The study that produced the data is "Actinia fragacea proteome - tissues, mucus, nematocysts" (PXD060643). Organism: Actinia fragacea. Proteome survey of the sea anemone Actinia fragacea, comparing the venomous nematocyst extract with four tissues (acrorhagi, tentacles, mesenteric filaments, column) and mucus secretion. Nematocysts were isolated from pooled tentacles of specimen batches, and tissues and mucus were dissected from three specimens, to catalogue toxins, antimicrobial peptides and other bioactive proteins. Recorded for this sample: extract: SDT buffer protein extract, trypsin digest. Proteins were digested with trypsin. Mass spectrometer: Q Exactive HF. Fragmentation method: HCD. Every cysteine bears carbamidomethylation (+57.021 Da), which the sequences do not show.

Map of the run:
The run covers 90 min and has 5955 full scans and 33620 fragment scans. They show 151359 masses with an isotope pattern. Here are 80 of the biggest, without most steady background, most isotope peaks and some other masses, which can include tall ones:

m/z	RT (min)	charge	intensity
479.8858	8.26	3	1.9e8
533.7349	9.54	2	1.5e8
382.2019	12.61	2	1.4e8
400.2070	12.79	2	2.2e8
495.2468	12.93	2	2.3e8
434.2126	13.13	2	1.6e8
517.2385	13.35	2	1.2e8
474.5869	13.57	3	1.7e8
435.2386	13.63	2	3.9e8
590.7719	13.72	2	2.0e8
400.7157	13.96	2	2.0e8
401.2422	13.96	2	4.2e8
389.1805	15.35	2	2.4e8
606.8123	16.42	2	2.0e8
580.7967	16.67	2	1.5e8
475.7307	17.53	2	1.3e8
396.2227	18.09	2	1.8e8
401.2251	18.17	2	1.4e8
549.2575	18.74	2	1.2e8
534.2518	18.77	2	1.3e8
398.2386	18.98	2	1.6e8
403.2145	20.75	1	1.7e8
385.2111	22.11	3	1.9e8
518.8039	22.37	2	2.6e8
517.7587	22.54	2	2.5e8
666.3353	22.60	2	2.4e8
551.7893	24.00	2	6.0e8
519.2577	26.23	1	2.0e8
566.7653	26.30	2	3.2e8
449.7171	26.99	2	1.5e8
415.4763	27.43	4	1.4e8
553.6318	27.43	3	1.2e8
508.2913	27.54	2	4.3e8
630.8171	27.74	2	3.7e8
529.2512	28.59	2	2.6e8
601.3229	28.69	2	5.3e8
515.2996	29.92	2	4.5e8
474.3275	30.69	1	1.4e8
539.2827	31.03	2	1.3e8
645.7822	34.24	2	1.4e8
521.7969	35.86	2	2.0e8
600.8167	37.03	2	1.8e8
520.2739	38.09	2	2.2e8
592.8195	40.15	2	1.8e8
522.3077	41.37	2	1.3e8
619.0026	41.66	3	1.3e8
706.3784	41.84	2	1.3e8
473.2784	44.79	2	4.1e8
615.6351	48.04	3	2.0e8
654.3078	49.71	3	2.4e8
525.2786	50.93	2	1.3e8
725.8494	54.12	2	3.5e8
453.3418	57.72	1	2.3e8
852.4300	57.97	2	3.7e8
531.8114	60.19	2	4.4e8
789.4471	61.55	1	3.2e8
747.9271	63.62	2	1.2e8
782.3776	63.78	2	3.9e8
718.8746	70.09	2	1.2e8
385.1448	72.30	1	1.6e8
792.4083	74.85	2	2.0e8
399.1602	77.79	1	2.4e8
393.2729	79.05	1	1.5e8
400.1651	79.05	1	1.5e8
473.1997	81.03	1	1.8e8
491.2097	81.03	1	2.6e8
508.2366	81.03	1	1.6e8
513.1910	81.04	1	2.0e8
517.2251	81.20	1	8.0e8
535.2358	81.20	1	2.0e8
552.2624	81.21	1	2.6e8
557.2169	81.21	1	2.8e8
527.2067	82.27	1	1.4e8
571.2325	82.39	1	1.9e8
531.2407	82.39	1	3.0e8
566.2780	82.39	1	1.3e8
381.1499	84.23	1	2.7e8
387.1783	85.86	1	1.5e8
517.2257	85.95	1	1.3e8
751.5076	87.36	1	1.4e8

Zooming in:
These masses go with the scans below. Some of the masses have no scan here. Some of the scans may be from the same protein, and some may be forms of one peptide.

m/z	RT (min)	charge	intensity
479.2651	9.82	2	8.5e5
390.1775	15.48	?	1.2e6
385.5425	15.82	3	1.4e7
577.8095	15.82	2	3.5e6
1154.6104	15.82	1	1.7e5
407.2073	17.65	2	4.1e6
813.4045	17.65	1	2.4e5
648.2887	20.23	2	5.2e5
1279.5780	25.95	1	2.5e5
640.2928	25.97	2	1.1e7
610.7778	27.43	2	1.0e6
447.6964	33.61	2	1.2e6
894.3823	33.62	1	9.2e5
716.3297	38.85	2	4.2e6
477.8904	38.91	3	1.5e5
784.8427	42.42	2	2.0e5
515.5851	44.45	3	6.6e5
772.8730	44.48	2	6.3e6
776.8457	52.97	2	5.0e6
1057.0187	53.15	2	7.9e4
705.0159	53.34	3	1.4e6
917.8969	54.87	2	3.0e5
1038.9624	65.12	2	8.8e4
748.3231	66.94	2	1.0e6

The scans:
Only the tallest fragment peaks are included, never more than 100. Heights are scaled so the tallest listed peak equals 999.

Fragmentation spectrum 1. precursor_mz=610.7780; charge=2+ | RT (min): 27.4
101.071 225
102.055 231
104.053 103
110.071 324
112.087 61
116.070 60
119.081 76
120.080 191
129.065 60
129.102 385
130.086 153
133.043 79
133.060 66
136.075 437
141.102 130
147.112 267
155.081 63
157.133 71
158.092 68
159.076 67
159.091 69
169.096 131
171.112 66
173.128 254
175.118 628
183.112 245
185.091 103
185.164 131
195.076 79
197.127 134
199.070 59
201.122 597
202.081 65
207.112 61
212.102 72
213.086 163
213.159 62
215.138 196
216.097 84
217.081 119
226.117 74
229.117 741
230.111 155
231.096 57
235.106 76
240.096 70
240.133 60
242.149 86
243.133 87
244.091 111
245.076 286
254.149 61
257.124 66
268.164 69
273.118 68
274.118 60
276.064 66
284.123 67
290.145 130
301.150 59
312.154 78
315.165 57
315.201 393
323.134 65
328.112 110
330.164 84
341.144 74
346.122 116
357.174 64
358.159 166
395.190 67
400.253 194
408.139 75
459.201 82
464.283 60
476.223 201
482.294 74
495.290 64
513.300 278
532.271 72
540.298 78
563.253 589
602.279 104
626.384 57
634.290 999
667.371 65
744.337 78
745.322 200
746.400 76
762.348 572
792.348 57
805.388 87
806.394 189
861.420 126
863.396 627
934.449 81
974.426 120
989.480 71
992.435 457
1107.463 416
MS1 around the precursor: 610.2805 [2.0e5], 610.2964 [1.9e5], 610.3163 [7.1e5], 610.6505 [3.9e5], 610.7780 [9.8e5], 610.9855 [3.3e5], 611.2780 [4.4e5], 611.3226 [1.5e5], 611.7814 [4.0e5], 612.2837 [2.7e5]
Assigned peaks: 101.071 is imm. Q | 102.055 is imm. E | 112.087 is imm. R-NH3 | 158.092 is y(1)-NH3 | 159.076 is int. AS | 159.091 is imm. W | 175.118 is y(1) | 201.122 is a(2) | 212.102 is int. TQ-H2O | 213.086 is int. ET-H2O | 217.081 is int. DE-CO | 229.117 is b(2) | 230.111 is int. TQ | 231.096 is int. ET | 245.076 is int. DE | 273.118 is y(2)-NH3 | 274.118 is int. SW | 290.145 is y(2) | 301.150 is int. TQA | 328.112 is int. DET-H2O | 330.164 is a(3) | 346.122 is int. DET | 358.159 is b(3) | 459.201 is b(4) | 476.223 is y(3) | 563.253 is y(4) | 634.290 is y(5) | 744.337 is y(6)-H2O | 762.348 is y(6) | 863.396 is y(7) | 974.426 is y(8)-H2O | 992.435 is y(8) | 1107.463 is y(9)
Sequence: LDETQASWDR [0.99]
Protein: Myosin heavy chain, striated muscle-like isoform X1 (LOC116299520, A0A6P8IE54, Actinia tenebrosa)

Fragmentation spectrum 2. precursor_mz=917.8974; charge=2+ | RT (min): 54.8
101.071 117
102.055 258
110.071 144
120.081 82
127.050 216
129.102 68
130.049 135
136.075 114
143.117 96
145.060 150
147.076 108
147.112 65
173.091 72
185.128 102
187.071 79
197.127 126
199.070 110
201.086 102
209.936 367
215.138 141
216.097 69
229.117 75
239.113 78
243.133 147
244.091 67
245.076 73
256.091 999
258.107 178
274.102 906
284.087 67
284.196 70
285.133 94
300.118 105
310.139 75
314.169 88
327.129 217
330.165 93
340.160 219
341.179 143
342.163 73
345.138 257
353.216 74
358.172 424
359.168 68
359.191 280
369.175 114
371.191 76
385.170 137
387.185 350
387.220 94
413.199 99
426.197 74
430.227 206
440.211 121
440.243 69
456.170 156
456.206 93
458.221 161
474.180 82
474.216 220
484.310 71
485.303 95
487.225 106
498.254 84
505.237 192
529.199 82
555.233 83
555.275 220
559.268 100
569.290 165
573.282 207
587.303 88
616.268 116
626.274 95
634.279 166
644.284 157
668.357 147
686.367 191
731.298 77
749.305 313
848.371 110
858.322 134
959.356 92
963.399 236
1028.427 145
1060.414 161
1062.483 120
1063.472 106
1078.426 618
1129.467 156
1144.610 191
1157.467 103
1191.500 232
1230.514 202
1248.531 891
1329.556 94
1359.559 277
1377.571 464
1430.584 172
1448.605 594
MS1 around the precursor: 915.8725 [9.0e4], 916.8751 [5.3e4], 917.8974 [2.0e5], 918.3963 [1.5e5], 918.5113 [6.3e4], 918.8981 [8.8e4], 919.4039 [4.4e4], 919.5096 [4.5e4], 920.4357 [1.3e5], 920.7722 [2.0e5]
Assigned peaks: 102.055 is y(1)-H2O | 110.071 is imm. H | 120.081 is imm. F | 127.050 is b(2)-H2O | 145.060 is b(2) | 173.091 is int. AE-CO | 185.128 is int. IA | 187.071 is int. EG | 201.086 is int. AE | 215.138 is int. EI-CO | 229.117 is int. ID | 239.113 is int. HT | 243.133 is int. EI | 245.076 is int. DE | 256.091 is b(3)-H2O | 258.107 is int. AEG | 274.102 is b(3) | 285.133 is int. FH | 314.169 is int. EIA | 330.165 is int. SEI | 340.160 is y(3)-H2O | 358.172 is y(3) | 359.191 is a(4) | 369.175 is b(4)-H2O | 371.191 is int. IAEG | 387.185 is b(4) | 430.227 is a(5) | 440.211 is b(5)-H2O | 458.221 is b(5) | 487.225 is y(4)-H2O | 505.237 is y(4) | 529.199 is int. DEFH | 616.268 is y(5)-H2O | 626.274 is b(7)-H2O | 634.279 is y(5) | 644.284 is b(7) | 731.298 is y(6)-H2O | 749.305 is y(6) | 848.371 is y(7) | 963.399 is y(8) | 1060.414 is y(9)-H2O | 1078.426 is y(9) | 1191.500 is y(10) | 1230.514 is y(11)-H2O | 1248.531 is y(11) | 1359.559 is y(12)-H2O | 1377.571 is y(12) | 1448.605 is y(13)
Sequence: GSEIAEGIDDVDEFHTT [0.99]
Protein: Myosin heavy chain, striated muscle-like isoform X1 (LOC116299520, A0A6P8IE54, Actinia tenebrosa)

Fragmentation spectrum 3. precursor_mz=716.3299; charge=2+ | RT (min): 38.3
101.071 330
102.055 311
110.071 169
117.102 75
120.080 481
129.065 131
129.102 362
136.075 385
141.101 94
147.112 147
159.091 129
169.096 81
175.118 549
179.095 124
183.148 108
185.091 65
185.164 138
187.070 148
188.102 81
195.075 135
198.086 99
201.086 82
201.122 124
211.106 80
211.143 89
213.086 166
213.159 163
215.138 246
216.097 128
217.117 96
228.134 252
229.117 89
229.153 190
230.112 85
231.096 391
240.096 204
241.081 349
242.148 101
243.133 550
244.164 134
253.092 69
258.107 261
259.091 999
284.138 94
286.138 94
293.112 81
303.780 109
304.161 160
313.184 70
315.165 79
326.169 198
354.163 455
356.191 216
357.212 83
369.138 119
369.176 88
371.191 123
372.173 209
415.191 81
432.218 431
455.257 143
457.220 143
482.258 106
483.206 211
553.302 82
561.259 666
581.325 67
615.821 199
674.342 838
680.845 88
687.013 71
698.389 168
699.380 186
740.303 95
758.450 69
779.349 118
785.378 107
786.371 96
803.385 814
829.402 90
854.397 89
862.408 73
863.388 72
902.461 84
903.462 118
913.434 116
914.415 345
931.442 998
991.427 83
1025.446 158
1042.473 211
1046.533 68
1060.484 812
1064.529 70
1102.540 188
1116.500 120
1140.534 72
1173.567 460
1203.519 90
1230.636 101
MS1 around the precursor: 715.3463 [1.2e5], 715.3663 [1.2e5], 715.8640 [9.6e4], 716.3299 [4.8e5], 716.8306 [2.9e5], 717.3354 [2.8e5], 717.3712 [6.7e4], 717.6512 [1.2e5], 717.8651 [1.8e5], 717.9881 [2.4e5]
Assigned peaks: 101.071 is imm. Q | 102.055 is a(1) | 175.118 is y(1) | 215.138 is int. EL-CO | 230.112 is int. EQ-CO | 231.096 is a(2) | 240.096 is int. EQ-H2O | 241.081 is b(2)-H2O | 243.133 is int. EL | 258.107 is int. EQ | 259.091 is b(2) | 304.161 is y(2) | 354.163 is b(3)-H2O | 371.191 is int. LEQ | 372.173 is b(3) | 415.191 is y(3)-NH3 | 432.218 is y(3) | 457.220 is y(7)-H2O(2+) | 483.206 is b(4)-H2O | 561.259 is y(4) | 674.342 is y(5) | 740.303 is b(6)-H2O | 785.378 is y(6)-H2O | 803.385 is y(6) | 913.434 is y(7)-H2O | 914.415 is y(7)-NH3 | 931.442 is y(7) | 1042.473 is y(8)-H2O | 1060.484 is y(8) | 1173.567 is y(9)
Sequence: EELEQELEQER [0.99]
Protein: Myosin heavy chain, striated muscle-like isoform X1 (LOC116299520, A0A6P8IE54, Actinia tenebrosa)

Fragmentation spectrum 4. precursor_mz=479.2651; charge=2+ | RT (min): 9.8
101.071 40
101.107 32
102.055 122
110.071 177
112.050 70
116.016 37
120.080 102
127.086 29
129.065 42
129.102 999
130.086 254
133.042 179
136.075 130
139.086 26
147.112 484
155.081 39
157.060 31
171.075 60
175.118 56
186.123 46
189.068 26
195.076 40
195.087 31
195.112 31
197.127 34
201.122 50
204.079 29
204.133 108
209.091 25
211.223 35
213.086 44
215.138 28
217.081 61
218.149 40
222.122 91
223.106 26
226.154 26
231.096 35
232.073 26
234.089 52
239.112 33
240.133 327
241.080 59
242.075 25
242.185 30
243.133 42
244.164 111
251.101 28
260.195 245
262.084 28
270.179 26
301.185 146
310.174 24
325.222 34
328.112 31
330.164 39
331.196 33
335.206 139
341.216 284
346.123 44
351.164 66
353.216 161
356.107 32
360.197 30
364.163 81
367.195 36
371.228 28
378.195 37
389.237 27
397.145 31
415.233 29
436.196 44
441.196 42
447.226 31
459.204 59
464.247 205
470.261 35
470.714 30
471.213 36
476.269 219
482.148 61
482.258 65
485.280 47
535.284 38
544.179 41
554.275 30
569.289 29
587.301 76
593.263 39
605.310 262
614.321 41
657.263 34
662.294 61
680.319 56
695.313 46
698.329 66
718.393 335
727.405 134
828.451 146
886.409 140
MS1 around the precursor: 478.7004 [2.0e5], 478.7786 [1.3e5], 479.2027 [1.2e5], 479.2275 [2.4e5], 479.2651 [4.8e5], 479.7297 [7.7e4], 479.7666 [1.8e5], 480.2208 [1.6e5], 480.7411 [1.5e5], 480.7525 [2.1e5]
Assigned peaks: 101.071 is imm. Q | 101.107 is imm. K | 102.055 is imm. E | 129.102 is y(1)-H2O | 130.086 is y(1)-NH3 | 147.112 is y(1) | 222.122 is b(2)-H2O | 223.106 is b(2)-NH3 | 240.133 is b(2) | 242.185 is y(2)-H2O | 260.195 is y(2) | 325.222 is a(3) | 328.112 is int. ESE-H2O | 330.164 is int. LES | 335.206 is b(3)-H2O | 346.123 is int. ESE | 353.216 is b(3) | 371.228 is y(3)-H2O | 389.237 is y(3) | 415.233 is y(7)-NH3(2+) | 459.204 is int. LESE | 464.247 is b(4)-H2O | 470.261 is parent-H2O(2+) | 476.269 is y(4) | 482.258 is b(4) | 569.289 is b(5) | 587.301 is y(5)-H2O | 605.310 is y(5) | 680.319 is b(6)-H2O | 698.329 is b(6) | 718.393 is y(6)
Sequence: [Gln->pyro-Glu]-QKLESEIK [0.99]
Protein: Myosin heavy chain, striated muscle-like isoform X1 (LOC116299520, A0A6P8IE54, Actinia tenebrosa)

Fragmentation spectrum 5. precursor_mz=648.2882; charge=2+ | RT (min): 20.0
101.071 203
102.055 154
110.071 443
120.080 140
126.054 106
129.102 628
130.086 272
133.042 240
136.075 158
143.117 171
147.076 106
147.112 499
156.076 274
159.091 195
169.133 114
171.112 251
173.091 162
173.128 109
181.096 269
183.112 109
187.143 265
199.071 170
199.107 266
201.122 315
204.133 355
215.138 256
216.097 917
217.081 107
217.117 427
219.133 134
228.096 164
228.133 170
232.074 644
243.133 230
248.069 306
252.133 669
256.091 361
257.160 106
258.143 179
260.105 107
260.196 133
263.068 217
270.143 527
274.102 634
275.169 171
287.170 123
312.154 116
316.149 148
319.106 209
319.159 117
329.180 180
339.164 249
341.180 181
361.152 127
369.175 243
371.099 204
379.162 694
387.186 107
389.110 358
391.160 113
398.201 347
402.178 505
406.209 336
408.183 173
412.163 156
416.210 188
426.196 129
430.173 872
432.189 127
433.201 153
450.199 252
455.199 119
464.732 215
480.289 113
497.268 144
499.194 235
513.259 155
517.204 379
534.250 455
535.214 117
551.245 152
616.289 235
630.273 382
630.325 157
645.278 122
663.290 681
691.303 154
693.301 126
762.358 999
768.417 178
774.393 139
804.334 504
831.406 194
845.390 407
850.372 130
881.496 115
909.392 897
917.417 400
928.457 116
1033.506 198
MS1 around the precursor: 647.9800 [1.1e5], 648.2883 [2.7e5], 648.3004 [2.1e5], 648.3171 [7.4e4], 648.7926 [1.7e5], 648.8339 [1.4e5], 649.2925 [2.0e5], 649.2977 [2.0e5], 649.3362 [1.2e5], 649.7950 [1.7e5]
Assigned peaks: 102.055 is imm. E | 129.102 is y(1)-H2O | 130.086 is y(1)-NH3 | 147.112 is y(1) | 204.133 is y(2) | 256.091 is b(3)-H2O | 274.102 is b(3) | 319.159 is y(3) | 369.175 is b(4)-H2O | 387.186 is b(4) | 433.201 is y(4) | 455.199 is y(8)(2+) | 534.250 is y(5) | 616.289 is parent-CH4SO(2+) | 645.278 is y(6)-H2O | 663.290 is y(6) | 762.358 is y(7) | 845.390 is y(8)-CH4SO | 909.392 is y(8)
Sequence: GDTLM[Oxidation]VETNDGK [0.99]
Protein: Myosin heavy chain, striated muscle-like isoform X1 (LOC116299520, A0A6P8IE54, Actinia tenebrosa)

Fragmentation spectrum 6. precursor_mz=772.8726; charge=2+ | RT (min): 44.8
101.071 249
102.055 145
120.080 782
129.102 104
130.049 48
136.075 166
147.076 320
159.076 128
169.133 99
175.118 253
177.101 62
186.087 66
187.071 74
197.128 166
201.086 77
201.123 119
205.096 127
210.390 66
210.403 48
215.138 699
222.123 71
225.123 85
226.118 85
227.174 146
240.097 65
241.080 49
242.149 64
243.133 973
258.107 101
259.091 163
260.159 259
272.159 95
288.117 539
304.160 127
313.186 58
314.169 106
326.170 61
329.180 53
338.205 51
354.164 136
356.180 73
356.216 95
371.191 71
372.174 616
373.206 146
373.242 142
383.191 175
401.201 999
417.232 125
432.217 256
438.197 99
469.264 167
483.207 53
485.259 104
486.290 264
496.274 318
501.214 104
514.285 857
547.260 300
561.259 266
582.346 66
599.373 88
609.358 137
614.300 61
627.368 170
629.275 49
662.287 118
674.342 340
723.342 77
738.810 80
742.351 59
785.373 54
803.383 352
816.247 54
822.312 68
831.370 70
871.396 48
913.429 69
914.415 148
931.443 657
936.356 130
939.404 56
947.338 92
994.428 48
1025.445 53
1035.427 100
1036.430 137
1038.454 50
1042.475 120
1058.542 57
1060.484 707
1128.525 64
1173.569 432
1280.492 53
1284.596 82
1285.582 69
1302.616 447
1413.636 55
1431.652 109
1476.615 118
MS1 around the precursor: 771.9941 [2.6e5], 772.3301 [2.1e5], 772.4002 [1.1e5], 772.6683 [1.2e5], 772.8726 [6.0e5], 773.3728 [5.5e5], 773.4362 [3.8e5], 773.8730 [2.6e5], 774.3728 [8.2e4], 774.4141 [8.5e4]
Relative to scan 3, this peptide measures about 113.09 Da heavier. Recurring here: that scan's y(2), y(3), y(4), y(5), y(6), y(7), y(8) and y(9). Moved by the same mass: that scan's b(2) to 372.174 (b(3) here), b(3) to 485.259 (b(4) here).
Assigned peaks: 101.071 is imm. Q | 102.055 is imm. E | 175.118 is y(1) | 215.138 is a(2) | 225.123 is b(2)-H2O | 240.097 is int. EQ-H2O | 241.080 is int. EE-H2O | 243.133 is b(2) | 258.107 is int. EQ | 259.091 is int. EE | 304.160 is y(2) | 354.164 is b(3)-H2O | 371.191 is int. LEQ | 372.174 is b(3) | 432.217 is y(3) | 485.259 is b(4) | 501.214 is int. EELE | 561.259 is y(4) | 614.300 is b(5) | 674.342 is y(5) | 742.351 is b(6) | 785.373 is y(6)-H2O | 803.383 is y(6) | 871.396 is b(7) | 913.429 is y(7)-H2O | 914.415 is y(7)-NH3 | 931.443 is y(7) | 1042.475 is y(8)-H2O | 1060.484 is y(8) | 1173.569 is y(9) | 1284.596 is y(10)-H2O | 1285.582 is y(10)-NH3 | 1302.616 is y(10) | 1413.636 is y(11)-H2O | 1431.652 is y(11)
Sequence: IEELEQELEQER [0.99]
Protein: Myosin heavy chain, striated muscle-like isoform X1 (LOC116299520, A0A6P8IE54, Actinia tenebrosa)

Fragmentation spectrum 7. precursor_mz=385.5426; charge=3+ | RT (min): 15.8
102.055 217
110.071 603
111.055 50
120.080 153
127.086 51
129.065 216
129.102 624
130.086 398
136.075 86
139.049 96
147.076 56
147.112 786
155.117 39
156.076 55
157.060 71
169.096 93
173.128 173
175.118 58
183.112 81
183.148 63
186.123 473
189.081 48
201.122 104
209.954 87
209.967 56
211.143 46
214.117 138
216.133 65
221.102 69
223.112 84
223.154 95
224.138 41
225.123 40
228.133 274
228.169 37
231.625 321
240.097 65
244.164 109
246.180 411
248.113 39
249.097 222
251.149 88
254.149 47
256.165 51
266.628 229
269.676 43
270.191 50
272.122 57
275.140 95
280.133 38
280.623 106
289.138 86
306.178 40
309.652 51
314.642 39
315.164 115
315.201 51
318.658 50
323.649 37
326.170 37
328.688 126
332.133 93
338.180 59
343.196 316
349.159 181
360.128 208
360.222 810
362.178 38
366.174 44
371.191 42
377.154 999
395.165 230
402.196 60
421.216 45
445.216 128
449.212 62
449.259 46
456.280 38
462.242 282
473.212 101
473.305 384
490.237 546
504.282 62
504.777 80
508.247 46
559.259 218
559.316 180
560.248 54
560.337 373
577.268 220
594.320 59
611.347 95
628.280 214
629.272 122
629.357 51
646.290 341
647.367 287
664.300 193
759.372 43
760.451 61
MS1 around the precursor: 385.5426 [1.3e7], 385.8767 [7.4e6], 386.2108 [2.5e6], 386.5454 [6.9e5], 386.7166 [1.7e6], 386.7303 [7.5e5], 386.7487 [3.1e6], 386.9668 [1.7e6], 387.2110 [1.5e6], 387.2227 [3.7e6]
Assigned peaks: 102.055 is a(1) | 110.071 is imm. H | 129.102 is y(1)-H2O | 130.086 is y(1)-NH3 | 147.112 is y(1) | 173.128 is int. IS-CO | 183.112 is int. IS-H2O | 186.123 is int. NV-CO | 189.081 is b(3)-H2O(2+) | 201.122 is int. IS | 214.117 is int. NV | 223.154 is int. HI-CO | 228.133 is int. LN | 228.169 is y(2)-H2O | 240.097 is b(2)-H2O | 246.180 is y(2) | 251.149 is int. HI | 289.138 is b(5)-H2O(2+) | 315.164 is int. SLN | 338.180 is int. HIS | 343.196 is y(3)-NH3 | 360.222 is y(3) | 377.154 is b(3)-H2O | 395.165 is b(3) | 402.196 is int. SSLN | 449.259 is y(8)(2+) | 456.280 is y(4)-NH3 | 473.305 is y(4) | 490.237 is b(4)-H2O | 504.282 is y(9)-H2O(2+) | 504.777 is y(9)-NH3(2+) | 508.247 is b(4) | 560.337 is y(5) | 577.268 is b(5)-H2O | 629.357 is y(6)-H2O | 647.367 is y(6) | 664.300 is b(6)-H2O | 760.451 is y(7)
Sequence: EQHISSLNVK [0.99]
Protein: Myosin heavy chain, striated muscle-like isoform X1 (LOC116299520, A0A6P8IE54, Actinia tenebrosa)

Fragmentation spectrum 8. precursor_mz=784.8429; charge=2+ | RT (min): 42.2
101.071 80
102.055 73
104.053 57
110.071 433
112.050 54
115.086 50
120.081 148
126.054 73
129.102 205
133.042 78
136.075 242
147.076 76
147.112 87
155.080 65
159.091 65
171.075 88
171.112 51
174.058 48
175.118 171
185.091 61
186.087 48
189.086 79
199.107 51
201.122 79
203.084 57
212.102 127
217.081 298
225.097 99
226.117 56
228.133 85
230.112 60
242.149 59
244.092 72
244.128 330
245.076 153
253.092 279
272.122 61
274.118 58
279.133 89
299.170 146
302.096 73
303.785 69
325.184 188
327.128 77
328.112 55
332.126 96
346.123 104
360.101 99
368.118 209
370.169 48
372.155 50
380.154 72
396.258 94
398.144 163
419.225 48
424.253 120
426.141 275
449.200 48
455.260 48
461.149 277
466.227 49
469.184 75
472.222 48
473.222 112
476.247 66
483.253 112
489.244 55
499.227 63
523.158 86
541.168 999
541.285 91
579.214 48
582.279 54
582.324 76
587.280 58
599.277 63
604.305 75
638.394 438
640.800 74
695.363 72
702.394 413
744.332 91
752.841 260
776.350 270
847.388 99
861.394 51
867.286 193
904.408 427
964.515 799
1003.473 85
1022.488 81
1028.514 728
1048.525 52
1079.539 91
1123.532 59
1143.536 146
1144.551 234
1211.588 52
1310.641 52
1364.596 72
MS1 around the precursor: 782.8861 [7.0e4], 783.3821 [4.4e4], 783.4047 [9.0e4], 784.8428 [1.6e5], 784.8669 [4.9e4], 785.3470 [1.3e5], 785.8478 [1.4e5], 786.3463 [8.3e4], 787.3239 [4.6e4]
Assigned peaks: 104.053 is imm. M | 110.071 is imm. H | 174.058 is b(1) | 175.118 is y(1) | 327.128 is int. DPN | 368.118 is b(6)-NH3(2+) | 398.144 is a(3) | 426.141 is b(3) | 466.227 is y(8)(2+) | 489.244 is y(4)-NH3 | 523.158 is b(4)-H2O | 541.168 is b(4) | 638.394 is y(6)-CH4SO | 640.800 is y(11)(2+) | 702.394 is y(6) | 752.841 is parent-CH4SO(2+) | 867.286 is b(7) | 964.515 is y(9)-CH4SO | 1028.514 is y(9) | 1079.539 is y(10)-CH4SO | 1143.536 is y(10)
Sequence: [Acetyl]-MDHDPNDPVAM[Oxidation]LR [0.99]
Protein: Myosin heavy chain, striated muscle-like isoform X1 (LOC116299520, A0A6P8IE54, Actinia tenebrosa)

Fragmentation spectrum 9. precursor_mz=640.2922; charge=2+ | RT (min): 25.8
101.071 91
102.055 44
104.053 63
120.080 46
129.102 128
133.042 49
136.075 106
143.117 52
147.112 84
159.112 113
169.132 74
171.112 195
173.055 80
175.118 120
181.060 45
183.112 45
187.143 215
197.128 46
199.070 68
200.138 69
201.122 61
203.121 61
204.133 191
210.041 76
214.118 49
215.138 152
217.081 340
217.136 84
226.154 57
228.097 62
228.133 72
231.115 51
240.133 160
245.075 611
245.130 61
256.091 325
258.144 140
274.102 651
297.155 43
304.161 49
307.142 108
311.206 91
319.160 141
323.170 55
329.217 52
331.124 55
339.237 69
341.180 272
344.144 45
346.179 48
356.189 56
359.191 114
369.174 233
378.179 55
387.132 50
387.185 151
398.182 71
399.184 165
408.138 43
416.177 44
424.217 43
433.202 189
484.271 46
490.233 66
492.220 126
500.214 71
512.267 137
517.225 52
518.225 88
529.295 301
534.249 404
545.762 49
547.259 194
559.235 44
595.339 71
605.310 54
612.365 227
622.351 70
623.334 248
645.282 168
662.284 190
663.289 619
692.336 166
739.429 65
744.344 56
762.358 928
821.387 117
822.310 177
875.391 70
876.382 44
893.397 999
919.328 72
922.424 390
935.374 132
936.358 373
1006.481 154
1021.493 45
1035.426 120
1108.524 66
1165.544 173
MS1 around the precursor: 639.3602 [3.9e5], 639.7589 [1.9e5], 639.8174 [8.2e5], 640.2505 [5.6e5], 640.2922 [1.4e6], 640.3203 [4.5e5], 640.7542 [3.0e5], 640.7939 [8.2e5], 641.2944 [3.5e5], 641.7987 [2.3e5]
Relative to scan 5, the neutral mass is about 15.99 Da lighter. Shared peaks include that scan's b(4), y(1), y(2), y(3), y(4), y(5), y(6) and y(7). Shifted by that mass: that scan's y(8) to 893.397.
Assigned peaks: 102.055 is imm. E | 104.053 is imm. M | 129.102 is y(1)-H2O | 147.112 is y(1) | 173.055 is b(2) | 187.143 is int. TL-CO | 197.128 is int. TL-H2O | 199.070 is int. DT-H2O | 203.121 is int. MV-CO | 204.133 is y(2) | 215.138 is int. TL | 217.081 is int. DT | 217.136 is int. LM-CO | 231.115 is int. MV | 245.130 is int. LM | 256.091 is b(3)-H2O | 274.102 is b(3) | 319.160 is y(3) | 331.124 is int. TND | 346.179 is int. TLM | 359.191 is a(4) | 369.174 is b(4)-H2O | 387.185 is b(4) | 416.177 is y(4)-NH3 | 433.202 is y(4) | 490.233 is a(5) | 500.214 is b(5)-H2O | 517.225 is y(5)-NH3 | 518.225 is b(5) | 534.249 is y(5) | 645.282 is y(6)-H2O | 663.289 is y(6) | 744.344 is y(7)-H2O | 762.358 is y(7) | 875.391 is y(8)-H2O | 893.397 is y(8) | 1006.481 is y(9)
Sequence: GDTLMVETNDGK [0.99]
Protein: Myosin heavy chain, striated muscle-like isoform X1 (LOC116299520, A0A6P8IE54, Actinia tenebrosa)

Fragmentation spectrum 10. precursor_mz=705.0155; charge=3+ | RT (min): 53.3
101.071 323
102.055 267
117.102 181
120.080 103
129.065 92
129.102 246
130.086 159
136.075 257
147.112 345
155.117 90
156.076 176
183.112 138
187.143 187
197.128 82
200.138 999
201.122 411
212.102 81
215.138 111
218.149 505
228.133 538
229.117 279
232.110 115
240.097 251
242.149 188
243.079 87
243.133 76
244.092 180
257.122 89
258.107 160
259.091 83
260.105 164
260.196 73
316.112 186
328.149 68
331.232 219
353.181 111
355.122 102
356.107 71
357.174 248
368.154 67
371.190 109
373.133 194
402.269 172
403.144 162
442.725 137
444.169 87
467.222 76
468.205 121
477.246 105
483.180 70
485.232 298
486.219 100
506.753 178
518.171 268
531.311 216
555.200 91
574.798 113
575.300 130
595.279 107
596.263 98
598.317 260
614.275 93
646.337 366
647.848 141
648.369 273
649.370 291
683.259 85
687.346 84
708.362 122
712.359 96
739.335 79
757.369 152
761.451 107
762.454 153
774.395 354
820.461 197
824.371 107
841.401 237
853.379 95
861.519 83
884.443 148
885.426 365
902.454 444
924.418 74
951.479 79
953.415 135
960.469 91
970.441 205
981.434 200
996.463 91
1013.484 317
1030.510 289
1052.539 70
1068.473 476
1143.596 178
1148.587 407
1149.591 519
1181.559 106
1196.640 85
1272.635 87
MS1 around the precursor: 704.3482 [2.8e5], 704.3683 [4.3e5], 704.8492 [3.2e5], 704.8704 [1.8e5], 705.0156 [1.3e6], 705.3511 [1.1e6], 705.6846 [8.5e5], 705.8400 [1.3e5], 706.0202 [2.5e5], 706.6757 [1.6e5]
Assigned peaks: 101.071 is imm. Q | 102.055 is imm. E | 129.102 is y(1)-H2O | 130.086 is y(1)-NH3 | 147.112 is y(1) | 200.138 is a(2) | 201.122 is y(2)-NH3 | 215.138 is int. IE-CO | 218.149 is y(2) | 228.133 is b(2) | 240.097 is int. EQ-H2O | 242.149 is int. QL | 243.133 is int. IE | 244.092 is int. NE | 257.122 is int. QQ | 258.107 is int. EQ | 259.091 is int. EE | 316.112 is int. DEA | 331.232 is y(3) | 353.181 is int. IEQ-H2O | 355.122 is int. NEE-H2O | 357.174 is b(3) | 371.190 is int. IEQ | 373.133 is int. NEE | 402.269 is y(4) | 442.725 is y(8)-H2O(2+) | 444.169 is int. QDEA | 467.222 is b(4)-H2O | 468.205 is b(4)-NH3 | 485.232 is b(4) | 486.219 is int. LNEE | 506.753 is y(9)-H2O(2+) | 531.311 is y(5) | 598.317 is b(5) | 646.337 is y(6) | 712.359 is b(6) | 757.369 is y(7)-NH3 | 774.395 is y(7) | 824.371 is b(7)-NH3 | 841.401 is b(7) | 884.443 is y(8)-H2O | 885.426 is y(8)-NH3 | 902.454 is y(8) | 953.415 is b(8)-NH3 | 970.441 is b(8) | 1013.484 is y(9)-NH3 | 1030.510 is y(9) | 1143.596 is y(10) | 1272.635 is y(11)
Sequence: NIEQLNEELQQQDEAIAK [0.99]
Protein: Myosin heavy chain, striated muscle-like isoform X1 (LOC116299520, A0A6P8IE54, Actinia tenebrosa)

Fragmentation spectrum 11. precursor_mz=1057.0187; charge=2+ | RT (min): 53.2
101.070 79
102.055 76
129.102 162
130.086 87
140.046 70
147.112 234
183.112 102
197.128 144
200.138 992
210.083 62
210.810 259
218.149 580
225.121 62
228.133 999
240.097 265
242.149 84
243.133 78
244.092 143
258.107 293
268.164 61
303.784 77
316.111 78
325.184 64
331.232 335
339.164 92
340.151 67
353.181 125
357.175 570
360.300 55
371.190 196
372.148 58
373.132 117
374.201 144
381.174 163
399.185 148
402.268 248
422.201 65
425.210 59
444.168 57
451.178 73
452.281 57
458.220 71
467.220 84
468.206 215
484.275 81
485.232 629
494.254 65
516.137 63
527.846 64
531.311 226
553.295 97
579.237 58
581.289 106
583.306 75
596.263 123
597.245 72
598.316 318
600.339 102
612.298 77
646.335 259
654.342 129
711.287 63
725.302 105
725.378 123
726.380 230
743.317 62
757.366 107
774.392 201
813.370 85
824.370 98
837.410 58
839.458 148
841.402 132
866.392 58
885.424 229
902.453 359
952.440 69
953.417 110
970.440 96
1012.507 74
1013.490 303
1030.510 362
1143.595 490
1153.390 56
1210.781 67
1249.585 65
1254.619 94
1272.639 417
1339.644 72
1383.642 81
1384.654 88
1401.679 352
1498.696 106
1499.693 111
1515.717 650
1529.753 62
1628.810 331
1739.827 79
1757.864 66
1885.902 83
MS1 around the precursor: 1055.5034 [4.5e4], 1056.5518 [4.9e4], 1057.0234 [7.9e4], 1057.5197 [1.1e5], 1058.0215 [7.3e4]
The same neutral mass as scan 10, at another charge and at about the same time. The peaks in common include scan 10's y(4), y(5), y(6), y(7), y(8), y(9), y(10) and y(11).
Assigned peaks: 101.070 is imm. Q | 102.055 is imm. E | 129.102 is y(1)-H2O | 130.086 is y(1)-NH3 | 147.112 is y(1) | 200.138 is a(2) | 218.149 is y(2) | 225.121 is int. IE-H2O | 228.133 is b(2) | 240.097 is int. EQ-H2O | 242.149 is int. QL | 243.133 is int. IE | 244.092 is int. NE | 258.107 is int. EQ | 316.111 is int. DEA | 331.232 is y(3) | 339.164 is b(3)-H2O | 340.151 is b(3)-NH3 | 353.181 is int. IEQ-H2O | 357.175 is b(3) | 371.190 is int. IEQ | 372.148 is int. QQD | 373.132 is int. NEE | 402.268 is y(4) | 444.168 is int. QDEA | 467.220 is b(4)-H2O | 468.206 is b(4)-NH3 | 484.275 is int. IEQL | 485.232 is b(4) | 531.311 is y(5) | 581.289 is b(5)-NH3 | 598.316 is b(5) | 646.335 is y(6) | 757.366 is y(7)-NH3 | 774.392 is y(7) | 824.370 is b(7)-NH3 | 841.402 is b(7) | 885.424 is y(8)-NH3 | 902.453 is y(8) | 952.440 is b(8)-H2O | 953.417 is b(8)-NH3 | 970.440 is b(8) | 1012.507 is y(9)-H2O | 1013.490 is y(9)-NH3 | 1030.510 is y(9) | 1143.595 is y(10) | 1254.619 is y(11)-H2O | 1272.639 is y(11) | 1339.644 is b(11) | 1384.654 is y(12)-NH3 | 1401.679 is y(12) | 1498.696 is y(13)-NH3 | 1499.693 is y(13)-NH3+i | 1515.717 is y(13) | 1628.810 is y(14) | 1739.827 is y(15)-NH3 | 1885.902 is y(16)
Sequence: NIEQLNEELQQQDEAIAK [0.99]
Protein: Myosin heavy chain, striated muscle-like isoform X1 (LOC116299520, A0A6P8IE54, Actinia tenebrosa)

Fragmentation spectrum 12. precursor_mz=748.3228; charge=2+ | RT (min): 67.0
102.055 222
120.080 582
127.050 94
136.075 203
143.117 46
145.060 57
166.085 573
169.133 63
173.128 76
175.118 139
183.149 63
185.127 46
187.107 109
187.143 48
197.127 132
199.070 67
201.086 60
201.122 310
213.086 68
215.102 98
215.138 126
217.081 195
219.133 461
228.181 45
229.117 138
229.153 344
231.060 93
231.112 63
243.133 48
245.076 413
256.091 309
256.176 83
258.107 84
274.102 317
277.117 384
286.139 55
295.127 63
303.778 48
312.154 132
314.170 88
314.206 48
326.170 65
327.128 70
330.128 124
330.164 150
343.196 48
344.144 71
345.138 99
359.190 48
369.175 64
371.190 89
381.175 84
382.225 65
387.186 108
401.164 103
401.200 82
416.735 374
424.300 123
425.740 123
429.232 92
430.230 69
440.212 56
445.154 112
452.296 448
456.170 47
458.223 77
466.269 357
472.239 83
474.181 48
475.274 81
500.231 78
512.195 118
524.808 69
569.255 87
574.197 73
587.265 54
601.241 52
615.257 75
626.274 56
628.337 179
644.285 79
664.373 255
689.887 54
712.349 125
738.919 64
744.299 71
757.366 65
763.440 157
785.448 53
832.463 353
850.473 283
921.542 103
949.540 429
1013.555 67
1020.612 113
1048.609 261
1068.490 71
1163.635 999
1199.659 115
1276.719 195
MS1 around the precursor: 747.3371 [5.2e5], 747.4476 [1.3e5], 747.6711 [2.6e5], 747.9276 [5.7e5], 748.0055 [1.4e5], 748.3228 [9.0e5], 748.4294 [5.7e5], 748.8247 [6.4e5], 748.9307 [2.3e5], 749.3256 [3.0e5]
Relative to scan 2, the neutral mass is about 339.15 Da lighter. The peaks in common include that scan's b(2), b(3), b(4), b(5) and b(7). Shifted by that mass: that scan's y(4) to 166.085 (y(1) here), y(5) to 295.127 (y(2) here).
Assigned peaks: 102.055 is imm. E | 120.080 is imm. F | 127.050 is b(2)-H2O | 145.060 is b(2) | 166.085 is y(1) | 256.091 is b(3)-H2O | 258.107 is int. AEG | 274.102 is b(3) | 277.117 is y(2)-H2O | 286.139 is int. GID | 295.127 is y(2) | 312.154 is int. SEI-H2O | 314.170 is int. EIA | 330.128 is int. DDV | 330.164 is int. SEI | 344.144 is int. IDD | 359.190 is a(4) | 369.175 is b(4)-H2O | 371.190 is int. IAEG | 387.186 is b(4) | 401.164 is int. GIDD | 401.200 is int. SEIA | 430.230 is a(5) | 440.212 is b(5)-H2O | 445.154 is int. DDVD | 458.223 is b(5) | 569.255 is b(6)-H2O | 587.265 is b(6) | 626.274 is b(7)-H2O | 644.285 is b(7) | 757.366 is b(8)
Sequence: GSEIAEGIDDVDEF [0.99]
Protein: Myosin heavy chain, striated muscle-like isoform X1 (LOC116299520, A0A6P8IE54, Actinia tenebrosa)

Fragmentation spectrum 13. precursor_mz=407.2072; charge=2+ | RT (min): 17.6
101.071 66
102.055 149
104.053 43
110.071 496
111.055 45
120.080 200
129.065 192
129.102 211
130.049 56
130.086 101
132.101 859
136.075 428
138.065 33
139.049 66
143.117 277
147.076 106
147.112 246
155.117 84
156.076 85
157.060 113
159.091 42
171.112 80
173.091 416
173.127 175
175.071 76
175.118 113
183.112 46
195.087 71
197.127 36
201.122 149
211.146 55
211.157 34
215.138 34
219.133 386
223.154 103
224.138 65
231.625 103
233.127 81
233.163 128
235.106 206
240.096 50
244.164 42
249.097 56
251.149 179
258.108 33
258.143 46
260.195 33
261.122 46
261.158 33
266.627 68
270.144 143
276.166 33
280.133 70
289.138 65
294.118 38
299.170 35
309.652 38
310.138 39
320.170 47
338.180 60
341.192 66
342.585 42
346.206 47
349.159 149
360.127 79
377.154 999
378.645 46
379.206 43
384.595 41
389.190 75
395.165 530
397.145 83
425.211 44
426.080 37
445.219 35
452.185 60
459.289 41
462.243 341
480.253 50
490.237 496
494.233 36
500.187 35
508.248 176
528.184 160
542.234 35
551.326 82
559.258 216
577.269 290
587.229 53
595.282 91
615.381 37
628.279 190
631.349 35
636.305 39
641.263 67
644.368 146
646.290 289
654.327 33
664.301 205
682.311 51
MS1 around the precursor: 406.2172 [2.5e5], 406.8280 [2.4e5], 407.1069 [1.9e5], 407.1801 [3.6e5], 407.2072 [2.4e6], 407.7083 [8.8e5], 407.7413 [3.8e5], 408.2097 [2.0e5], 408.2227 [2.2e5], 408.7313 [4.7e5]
Against scan 7, this peptide measures about 341.21 Da lighter. The peaks in common include that scan's b(3) and b(4). Moved by the same mass: that scan's y(4) to 132.101 (y(1) here), y(5) to 219.133 (y(2) here).
Assigned peaks: 101.071 is imm. Q | 102.055 is a(1) | 110.071 is imm. H | 132.101 is y(1) | 201.122 is y(2)-H2O | 219.133 is y(2) | 240.096 is b(2)-H2O | 258.108 is b(2) | 289.138 is b(5)-H2O(2+) | 320.170 is int. HIS-H2O | 338.180 is int. HIS | 377.154 is b(3)-H2O | 379.206 is int. QHI | 395.165 is b(3) | 425.211 is int. HISS | 480.253 is a(4) | 490.237 is b(4)-H2O | 508.248 is b(4) | 577.269 is b(5)-H2O | 595.282 is b(5) | 664.301 is b(6)-H2O | 682.311 is b(6)
Sequence: EQHISSL [0.95]
Protein: Myosin heavy chain, striated muscle-like isoform X1 (LOC116299520, A0A6P8IE54, Actinia tenebrosa)

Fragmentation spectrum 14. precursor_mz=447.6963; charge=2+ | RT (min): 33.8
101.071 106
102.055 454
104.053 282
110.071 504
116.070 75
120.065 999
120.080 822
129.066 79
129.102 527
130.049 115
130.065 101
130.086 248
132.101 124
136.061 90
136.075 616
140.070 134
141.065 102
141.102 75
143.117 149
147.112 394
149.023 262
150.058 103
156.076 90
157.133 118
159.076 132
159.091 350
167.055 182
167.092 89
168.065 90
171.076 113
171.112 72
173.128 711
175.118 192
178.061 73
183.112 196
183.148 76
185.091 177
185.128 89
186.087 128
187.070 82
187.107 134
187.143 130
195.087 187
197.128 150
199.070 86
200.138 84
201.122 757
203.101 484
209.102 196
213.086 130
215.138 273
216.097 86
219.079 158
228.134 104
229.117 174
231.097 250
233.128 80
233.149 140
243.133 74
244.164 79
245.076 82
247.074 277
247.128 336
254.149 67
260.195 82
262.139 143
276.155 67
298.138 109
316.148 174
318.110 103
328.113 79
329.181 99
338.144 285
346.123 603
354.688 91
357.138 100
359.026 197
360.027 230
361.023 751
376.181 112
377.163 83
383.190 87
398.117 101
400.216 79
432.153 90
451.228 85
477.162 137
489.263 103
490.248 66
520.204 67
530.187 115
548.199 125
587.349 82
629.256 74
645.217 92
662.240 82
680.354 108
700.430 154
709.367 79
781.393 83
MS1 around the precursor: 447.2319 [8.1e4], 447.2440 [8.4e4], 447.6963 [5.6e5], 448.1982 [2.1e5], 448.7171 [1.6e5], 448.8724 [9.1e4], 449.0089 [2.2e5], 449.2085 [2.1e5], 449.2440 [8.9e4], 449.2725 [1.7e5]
Assigned peaks: 102.055 is y(1)-H2O | 104.053 is imm. M | 120.065 is y(1) | 203.101 is a(2) | 213.086 is b(2)-H2O | 215.138 is y(2)-H2O | 231.097 is b(2) | 233.149 is y(2) | 318.110 is int. DMA | 328.113 is b(3)-H2O | 329.181 is y(3)-H2O | 346.123 is b(3) | 400.216 is y(4)-H2O | 432.153 is int. DMAN | 477.162 is b(4) | 520.204 is a(5) | 530.187 is b(5)-H2O | 548.199 is b(5) | 645.217 is b(6)-NH3 | 662.240 is b(6)
Sequence: TEDMANLT [0.99]
Protein: Myosin heavy chain, striated muscle-like isoform X1 (LOC116299520, A0A6P8IE54, Actinia tenebrosa)

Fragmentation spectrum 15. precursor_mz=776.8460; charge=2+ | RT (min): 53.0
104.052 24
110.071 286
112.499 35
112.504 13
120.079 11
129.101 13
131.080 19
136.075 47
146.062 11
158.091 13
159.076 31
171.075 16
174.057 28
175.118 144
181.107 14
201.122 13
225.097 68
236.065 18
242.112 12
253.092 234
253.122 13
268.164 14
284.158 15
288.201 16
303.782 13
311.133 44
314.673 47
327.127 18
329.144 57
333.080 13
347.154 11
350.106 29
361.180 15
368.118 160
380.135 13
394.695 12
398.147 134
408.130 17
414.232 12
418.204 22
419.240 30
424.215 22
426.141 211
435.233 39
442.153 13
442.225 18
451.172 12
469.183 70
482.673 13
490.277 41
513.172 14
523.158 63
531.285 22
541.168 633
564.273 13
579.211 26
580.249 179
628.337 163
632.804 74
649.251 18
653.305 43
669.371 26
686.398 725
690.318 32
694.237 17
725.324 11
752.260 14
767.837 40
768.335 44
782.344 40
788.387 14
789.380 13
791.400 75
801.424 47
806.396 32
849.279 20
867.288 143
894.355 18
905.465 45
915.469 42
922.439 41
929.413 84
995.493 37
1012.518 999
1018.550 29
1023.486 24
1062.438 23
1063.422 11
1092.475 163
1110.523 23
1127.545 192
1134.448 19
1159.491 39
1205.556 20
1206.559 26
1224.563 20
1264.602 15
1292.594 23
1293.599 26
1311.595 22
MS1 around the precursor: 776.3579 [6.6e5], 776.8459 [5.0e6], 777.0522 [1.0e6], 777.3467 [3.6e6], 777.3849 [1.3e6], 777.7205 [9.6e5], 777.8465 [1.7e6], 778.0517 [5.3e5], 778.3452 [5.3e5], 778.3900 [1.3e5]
Relative to scan 8, this peptide measures about 15.99 Da lighter. The peaks in common include scan 8's b(1), b(3), b(4), b(7) and y(1). Moved by the same mass, divided by the ion's charge: that scan's y(6) to 686.398, y(9) to 1012.518, y(10) to 1127.545, y(11)(2+) to 632.804.
Assigned peaks: 104.052 is imm. M | 110.071 is imm. H | 146.062 is a(1) | 158.091 is y(1)-NH3 | 174.057 is b(1) | 175.118 is y(1) | 225.097 is int. DH-CO | 253.092 is int. DH | 268.164 is int. PVA | 288.201 is y(2) | 327.127 is int. DPN | 368.118 is b(6)-NH3(2+) | 398.147 is a(3) | 408.130 is b(3)-H2O | 419.240 is y(3) | 426.141 is b(3) | 442.153 is int. DPND | 482.673 is b(8)(2+) | 490.277 is y(4) | 513.172 is a(4) | 523.158 is b(4)-H2O | 541.168 is b(4) | 564.273 is y(10)(2+) | 632.804 is y(11)(2+) | 669.371 is y(6)-NH3 | 686.398 is y(6) | 690.318 is y(12)(2+) | 752.260 is b(6) | 767.837 is parent-H2O(2+) | 768.335 is parent-NH3(2+) | 801.424 is y(7) | 849.279 is b(7)-H2O | 867.288 is b(7) | 915.469 is y(8) | 995.493 is y(9)-NH3 | 1012.518 is y(9) | 1110.523 is y(10)-NH3 | 1127.545 is y(10) | 1134.448 is b(10) | 1264.602 is y(11)
Sequence: [Acetyl]-MDHDPNDPVAMLR [0.99]
Protein: Myosin heavy chain, striated muscle-like isoform X1 (LOC116299520, A0A6P8IE54, Actinia tenebrosa)
Another precursor seems to contribute: KDLYANTVLSGGSTMYPGIADR (3+, m/z 777.05): 361.180 is y(3) | 531.285 is y(5) | 628.337 is y(6) | 791.400 is y(7) | 806.396 is b(7) | 905.465 is b(8) | 922.439 is y(8) | 1018.550 is b(9) | 1023.486 is y(9) | 1224.563 is y(12) | 1311.595 is y(13)

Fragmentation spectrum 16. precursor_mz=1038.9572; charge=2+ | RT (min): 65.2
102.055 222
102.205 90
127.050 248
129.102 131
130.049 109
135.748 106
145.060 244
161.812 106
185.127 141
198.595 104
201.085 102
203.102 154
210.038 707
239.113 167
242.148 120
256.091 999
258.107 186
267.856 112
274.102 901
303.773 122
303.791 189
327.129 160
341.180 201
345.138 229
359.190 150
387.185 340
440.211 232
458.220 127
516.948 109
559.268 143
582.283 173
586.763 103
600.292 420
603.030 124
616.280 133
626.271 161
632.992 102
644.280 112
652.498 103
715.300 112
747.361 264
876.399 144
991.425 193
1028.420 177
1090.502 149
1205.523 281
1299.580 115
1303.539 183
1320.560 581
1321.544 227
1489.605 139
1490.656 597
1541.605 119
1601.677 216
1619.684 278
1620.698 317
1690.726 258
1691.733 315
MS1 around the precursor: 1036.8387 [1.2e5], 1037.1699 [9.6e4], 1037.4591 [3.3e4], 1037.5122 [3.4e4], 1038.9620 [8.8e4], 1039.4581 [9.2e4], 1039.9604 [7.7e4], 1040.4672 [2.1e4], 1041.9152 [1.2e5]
Compared with scan 2, the neutral mass is about 242.12 Da heavier. Recurring here: scan 2's b(2), b(3), b(4), b(5) and b(7). Moved by the same mass: scan 2's y(3) to 600.292 (y(5) here), y(4) to 747.361 (y(6) here), y(5) to 876.399 (y(7) here), y(6) to 991.425 (y(8) here), y(7) to 1090.502 (y(9) here).
Assigned peaks: 102.055 is imm. E | 127.050 is b(2)-H2O | 145.060 is b(2) | 185.127 is int. IA | 201.085 is int. AE | 203.102 is int. TT | 239.113 is int. HT | 256.091 is b(3)-H2O | 258.107 is int. AEG | 274.102 is b(3) | 359.190 is a(4) | 387.185 is b(4) | 440.211 is b(5)-H2O | 458.220 is b(5) | 582.283 is y(5)-H2O | 600.292 is y(5) | 626.271 is b(7)-H2O | 644.280 is b(7) | 747.361 is y(6) | 876.399 is y(7) | 991.425 is y(8) | 1090.502 is y(9) | 1205.523 is y(10) | 1320.560 is y(11) | 1490.656 is y(13) | 1601.677 is y(14)-H2O | 1619.684 is y(14) | 1620.698 is y(14)+i | 1690.726 is y(15) | 1691.733 is y(15)+i
Sequence: GSEIAEGIDDVDEFHTTEL [0.99]
Protein: Myosin heavy chain, striated muscle-like isoform X1 (LOC116299520, A0A6P8IE54, Actinia tenebrosa)

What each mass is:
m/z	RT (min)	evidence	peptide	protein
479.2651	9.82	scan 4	[Gln->pyro-Glu]-QKLESEIK	Myosin heavy chain, striated muscle-like isoform X1 (A0A6P8IE54)
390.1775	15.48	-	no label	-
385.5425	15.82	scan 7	EQHISSLNVK	Myosin heavy chain, striated muscle-like isoform X1 (A0A6P8IE54)
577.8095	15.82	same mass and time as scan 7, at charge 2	EQHISSLNVK	Myosin heavy chain, striated muscle-like isoform X1 (A0A6P8IE54)
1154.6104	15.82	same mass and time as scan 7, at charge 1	EQHISSLNVK	Myosin heavy chain, striated muscle-like isoform X1 (A0A6P8IE54)
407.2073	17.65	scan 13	EQHISSL	Myosin heavy chain, striated muscle-like isoform X1 (A0A6P8IE54)
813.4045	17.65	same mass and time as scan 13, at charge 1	EQHISSL	Myosin heavy chain, striated muscle-like isoform X1 (A0A6P8IE54)
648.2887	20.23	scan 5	GDTLM[Oxidation]VETNDGK	Myosin heavy chain, striated muscle-like isoform X1 (A0A6P8IE54)
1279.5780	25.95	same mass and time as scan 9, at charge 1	GDTLMVETNDGK	Myosin heavy chain, striated muscle-like isoform X1 (A0A6P8IE54)
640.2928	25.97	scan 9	GDTLMVETNDGK	Myosin heavy chain, striated muscle-like isoform X1 (A0A6P8IE54)
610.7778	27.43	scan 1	LDETQASWDR	Myosin heavy chain, striated muscle-like isoform X1 (A0A6P8IE54)
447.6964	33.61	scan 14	TEDMANLT	Myosin heavy chain, striated muscle-like isoform X1 (A0A6P8IE54)
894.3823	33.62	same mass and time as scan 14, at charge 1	TEDMANLT	Myosin heavy chain, striated muscle-like isoform X1 (A0A6P8IE54)
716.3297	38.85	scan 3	EELEQELEQER	Myosin heavy chain, striated muscle-like isoform X1 (A0A6P8IE54)
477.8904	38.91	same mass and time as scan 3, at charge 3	EELEQELEQER	Myosin heavy chain, striated muscle-like isoform X1 (A0A6P8IE54)
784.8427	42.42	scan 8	[Acetyl]-MDHDPNDPVAM[Oxidation]LR	Myosin heavy chain, striated muscle-like isoform X1 (A0A6P8IE54)
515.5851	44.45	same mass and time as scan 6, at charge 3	IEELEQELEQER	Myosin heavy chain, striated muscle-like isoform X1 (A0A6P8IE54)
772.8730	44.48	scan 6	IEELEQELEQER	Myosin heavy chain, striated muscle-like isoform X1 (A0A6P8IE54)
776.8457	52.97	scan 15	[Acetyl]-MDHDPNDPVAMLR	Myosin heavy chain, striated muscle-like isoform X1 (A0A6P8IE54)
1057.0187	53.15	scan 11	NIEQLNEELQQQDEAIAK	Myosin heavy chain, striated muscle-like isoform X1 (A0A6P8IE54)
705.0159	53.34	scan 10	NIEQLNEELQQQDEAIAK	Myosin heavy chain, striated muscle-like isoform X1 (A0A6P8IE54)
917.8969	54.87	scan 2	GSEIAEGIDDVDEFHTT	Myosin heavy chain, striated muscle-like isoform X1 (A0A6P8IE54)
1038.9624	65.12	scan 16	GSEIAEGIDDVDEFHTTEL	Myosin heavy chain, striated muscle-like isoform X1 (A0A6P8IE54)
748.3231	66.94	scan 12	GSEIAEGIDDVDEF	Myosin heavy chain, striated muscle-like isoform X1 (A0A6P8IE54)

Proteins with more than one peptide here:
- Scans 1, 2, 3, 4, 5, 6, 7, 8, 9, 10, 11, 12, 13, 14, 15 and 16: 13 peptides of Myosin heavy chain, striated muscle-like isoform X1 (LOC116299520, A0A6P8IE54, Actinia tenebrosa). These scans cover residues 1-13, 51-62, 82-89, 313-331, 931-938, 964-981, 1021-1030, 1074-1083 and 1105-1116 of its 1948 residues.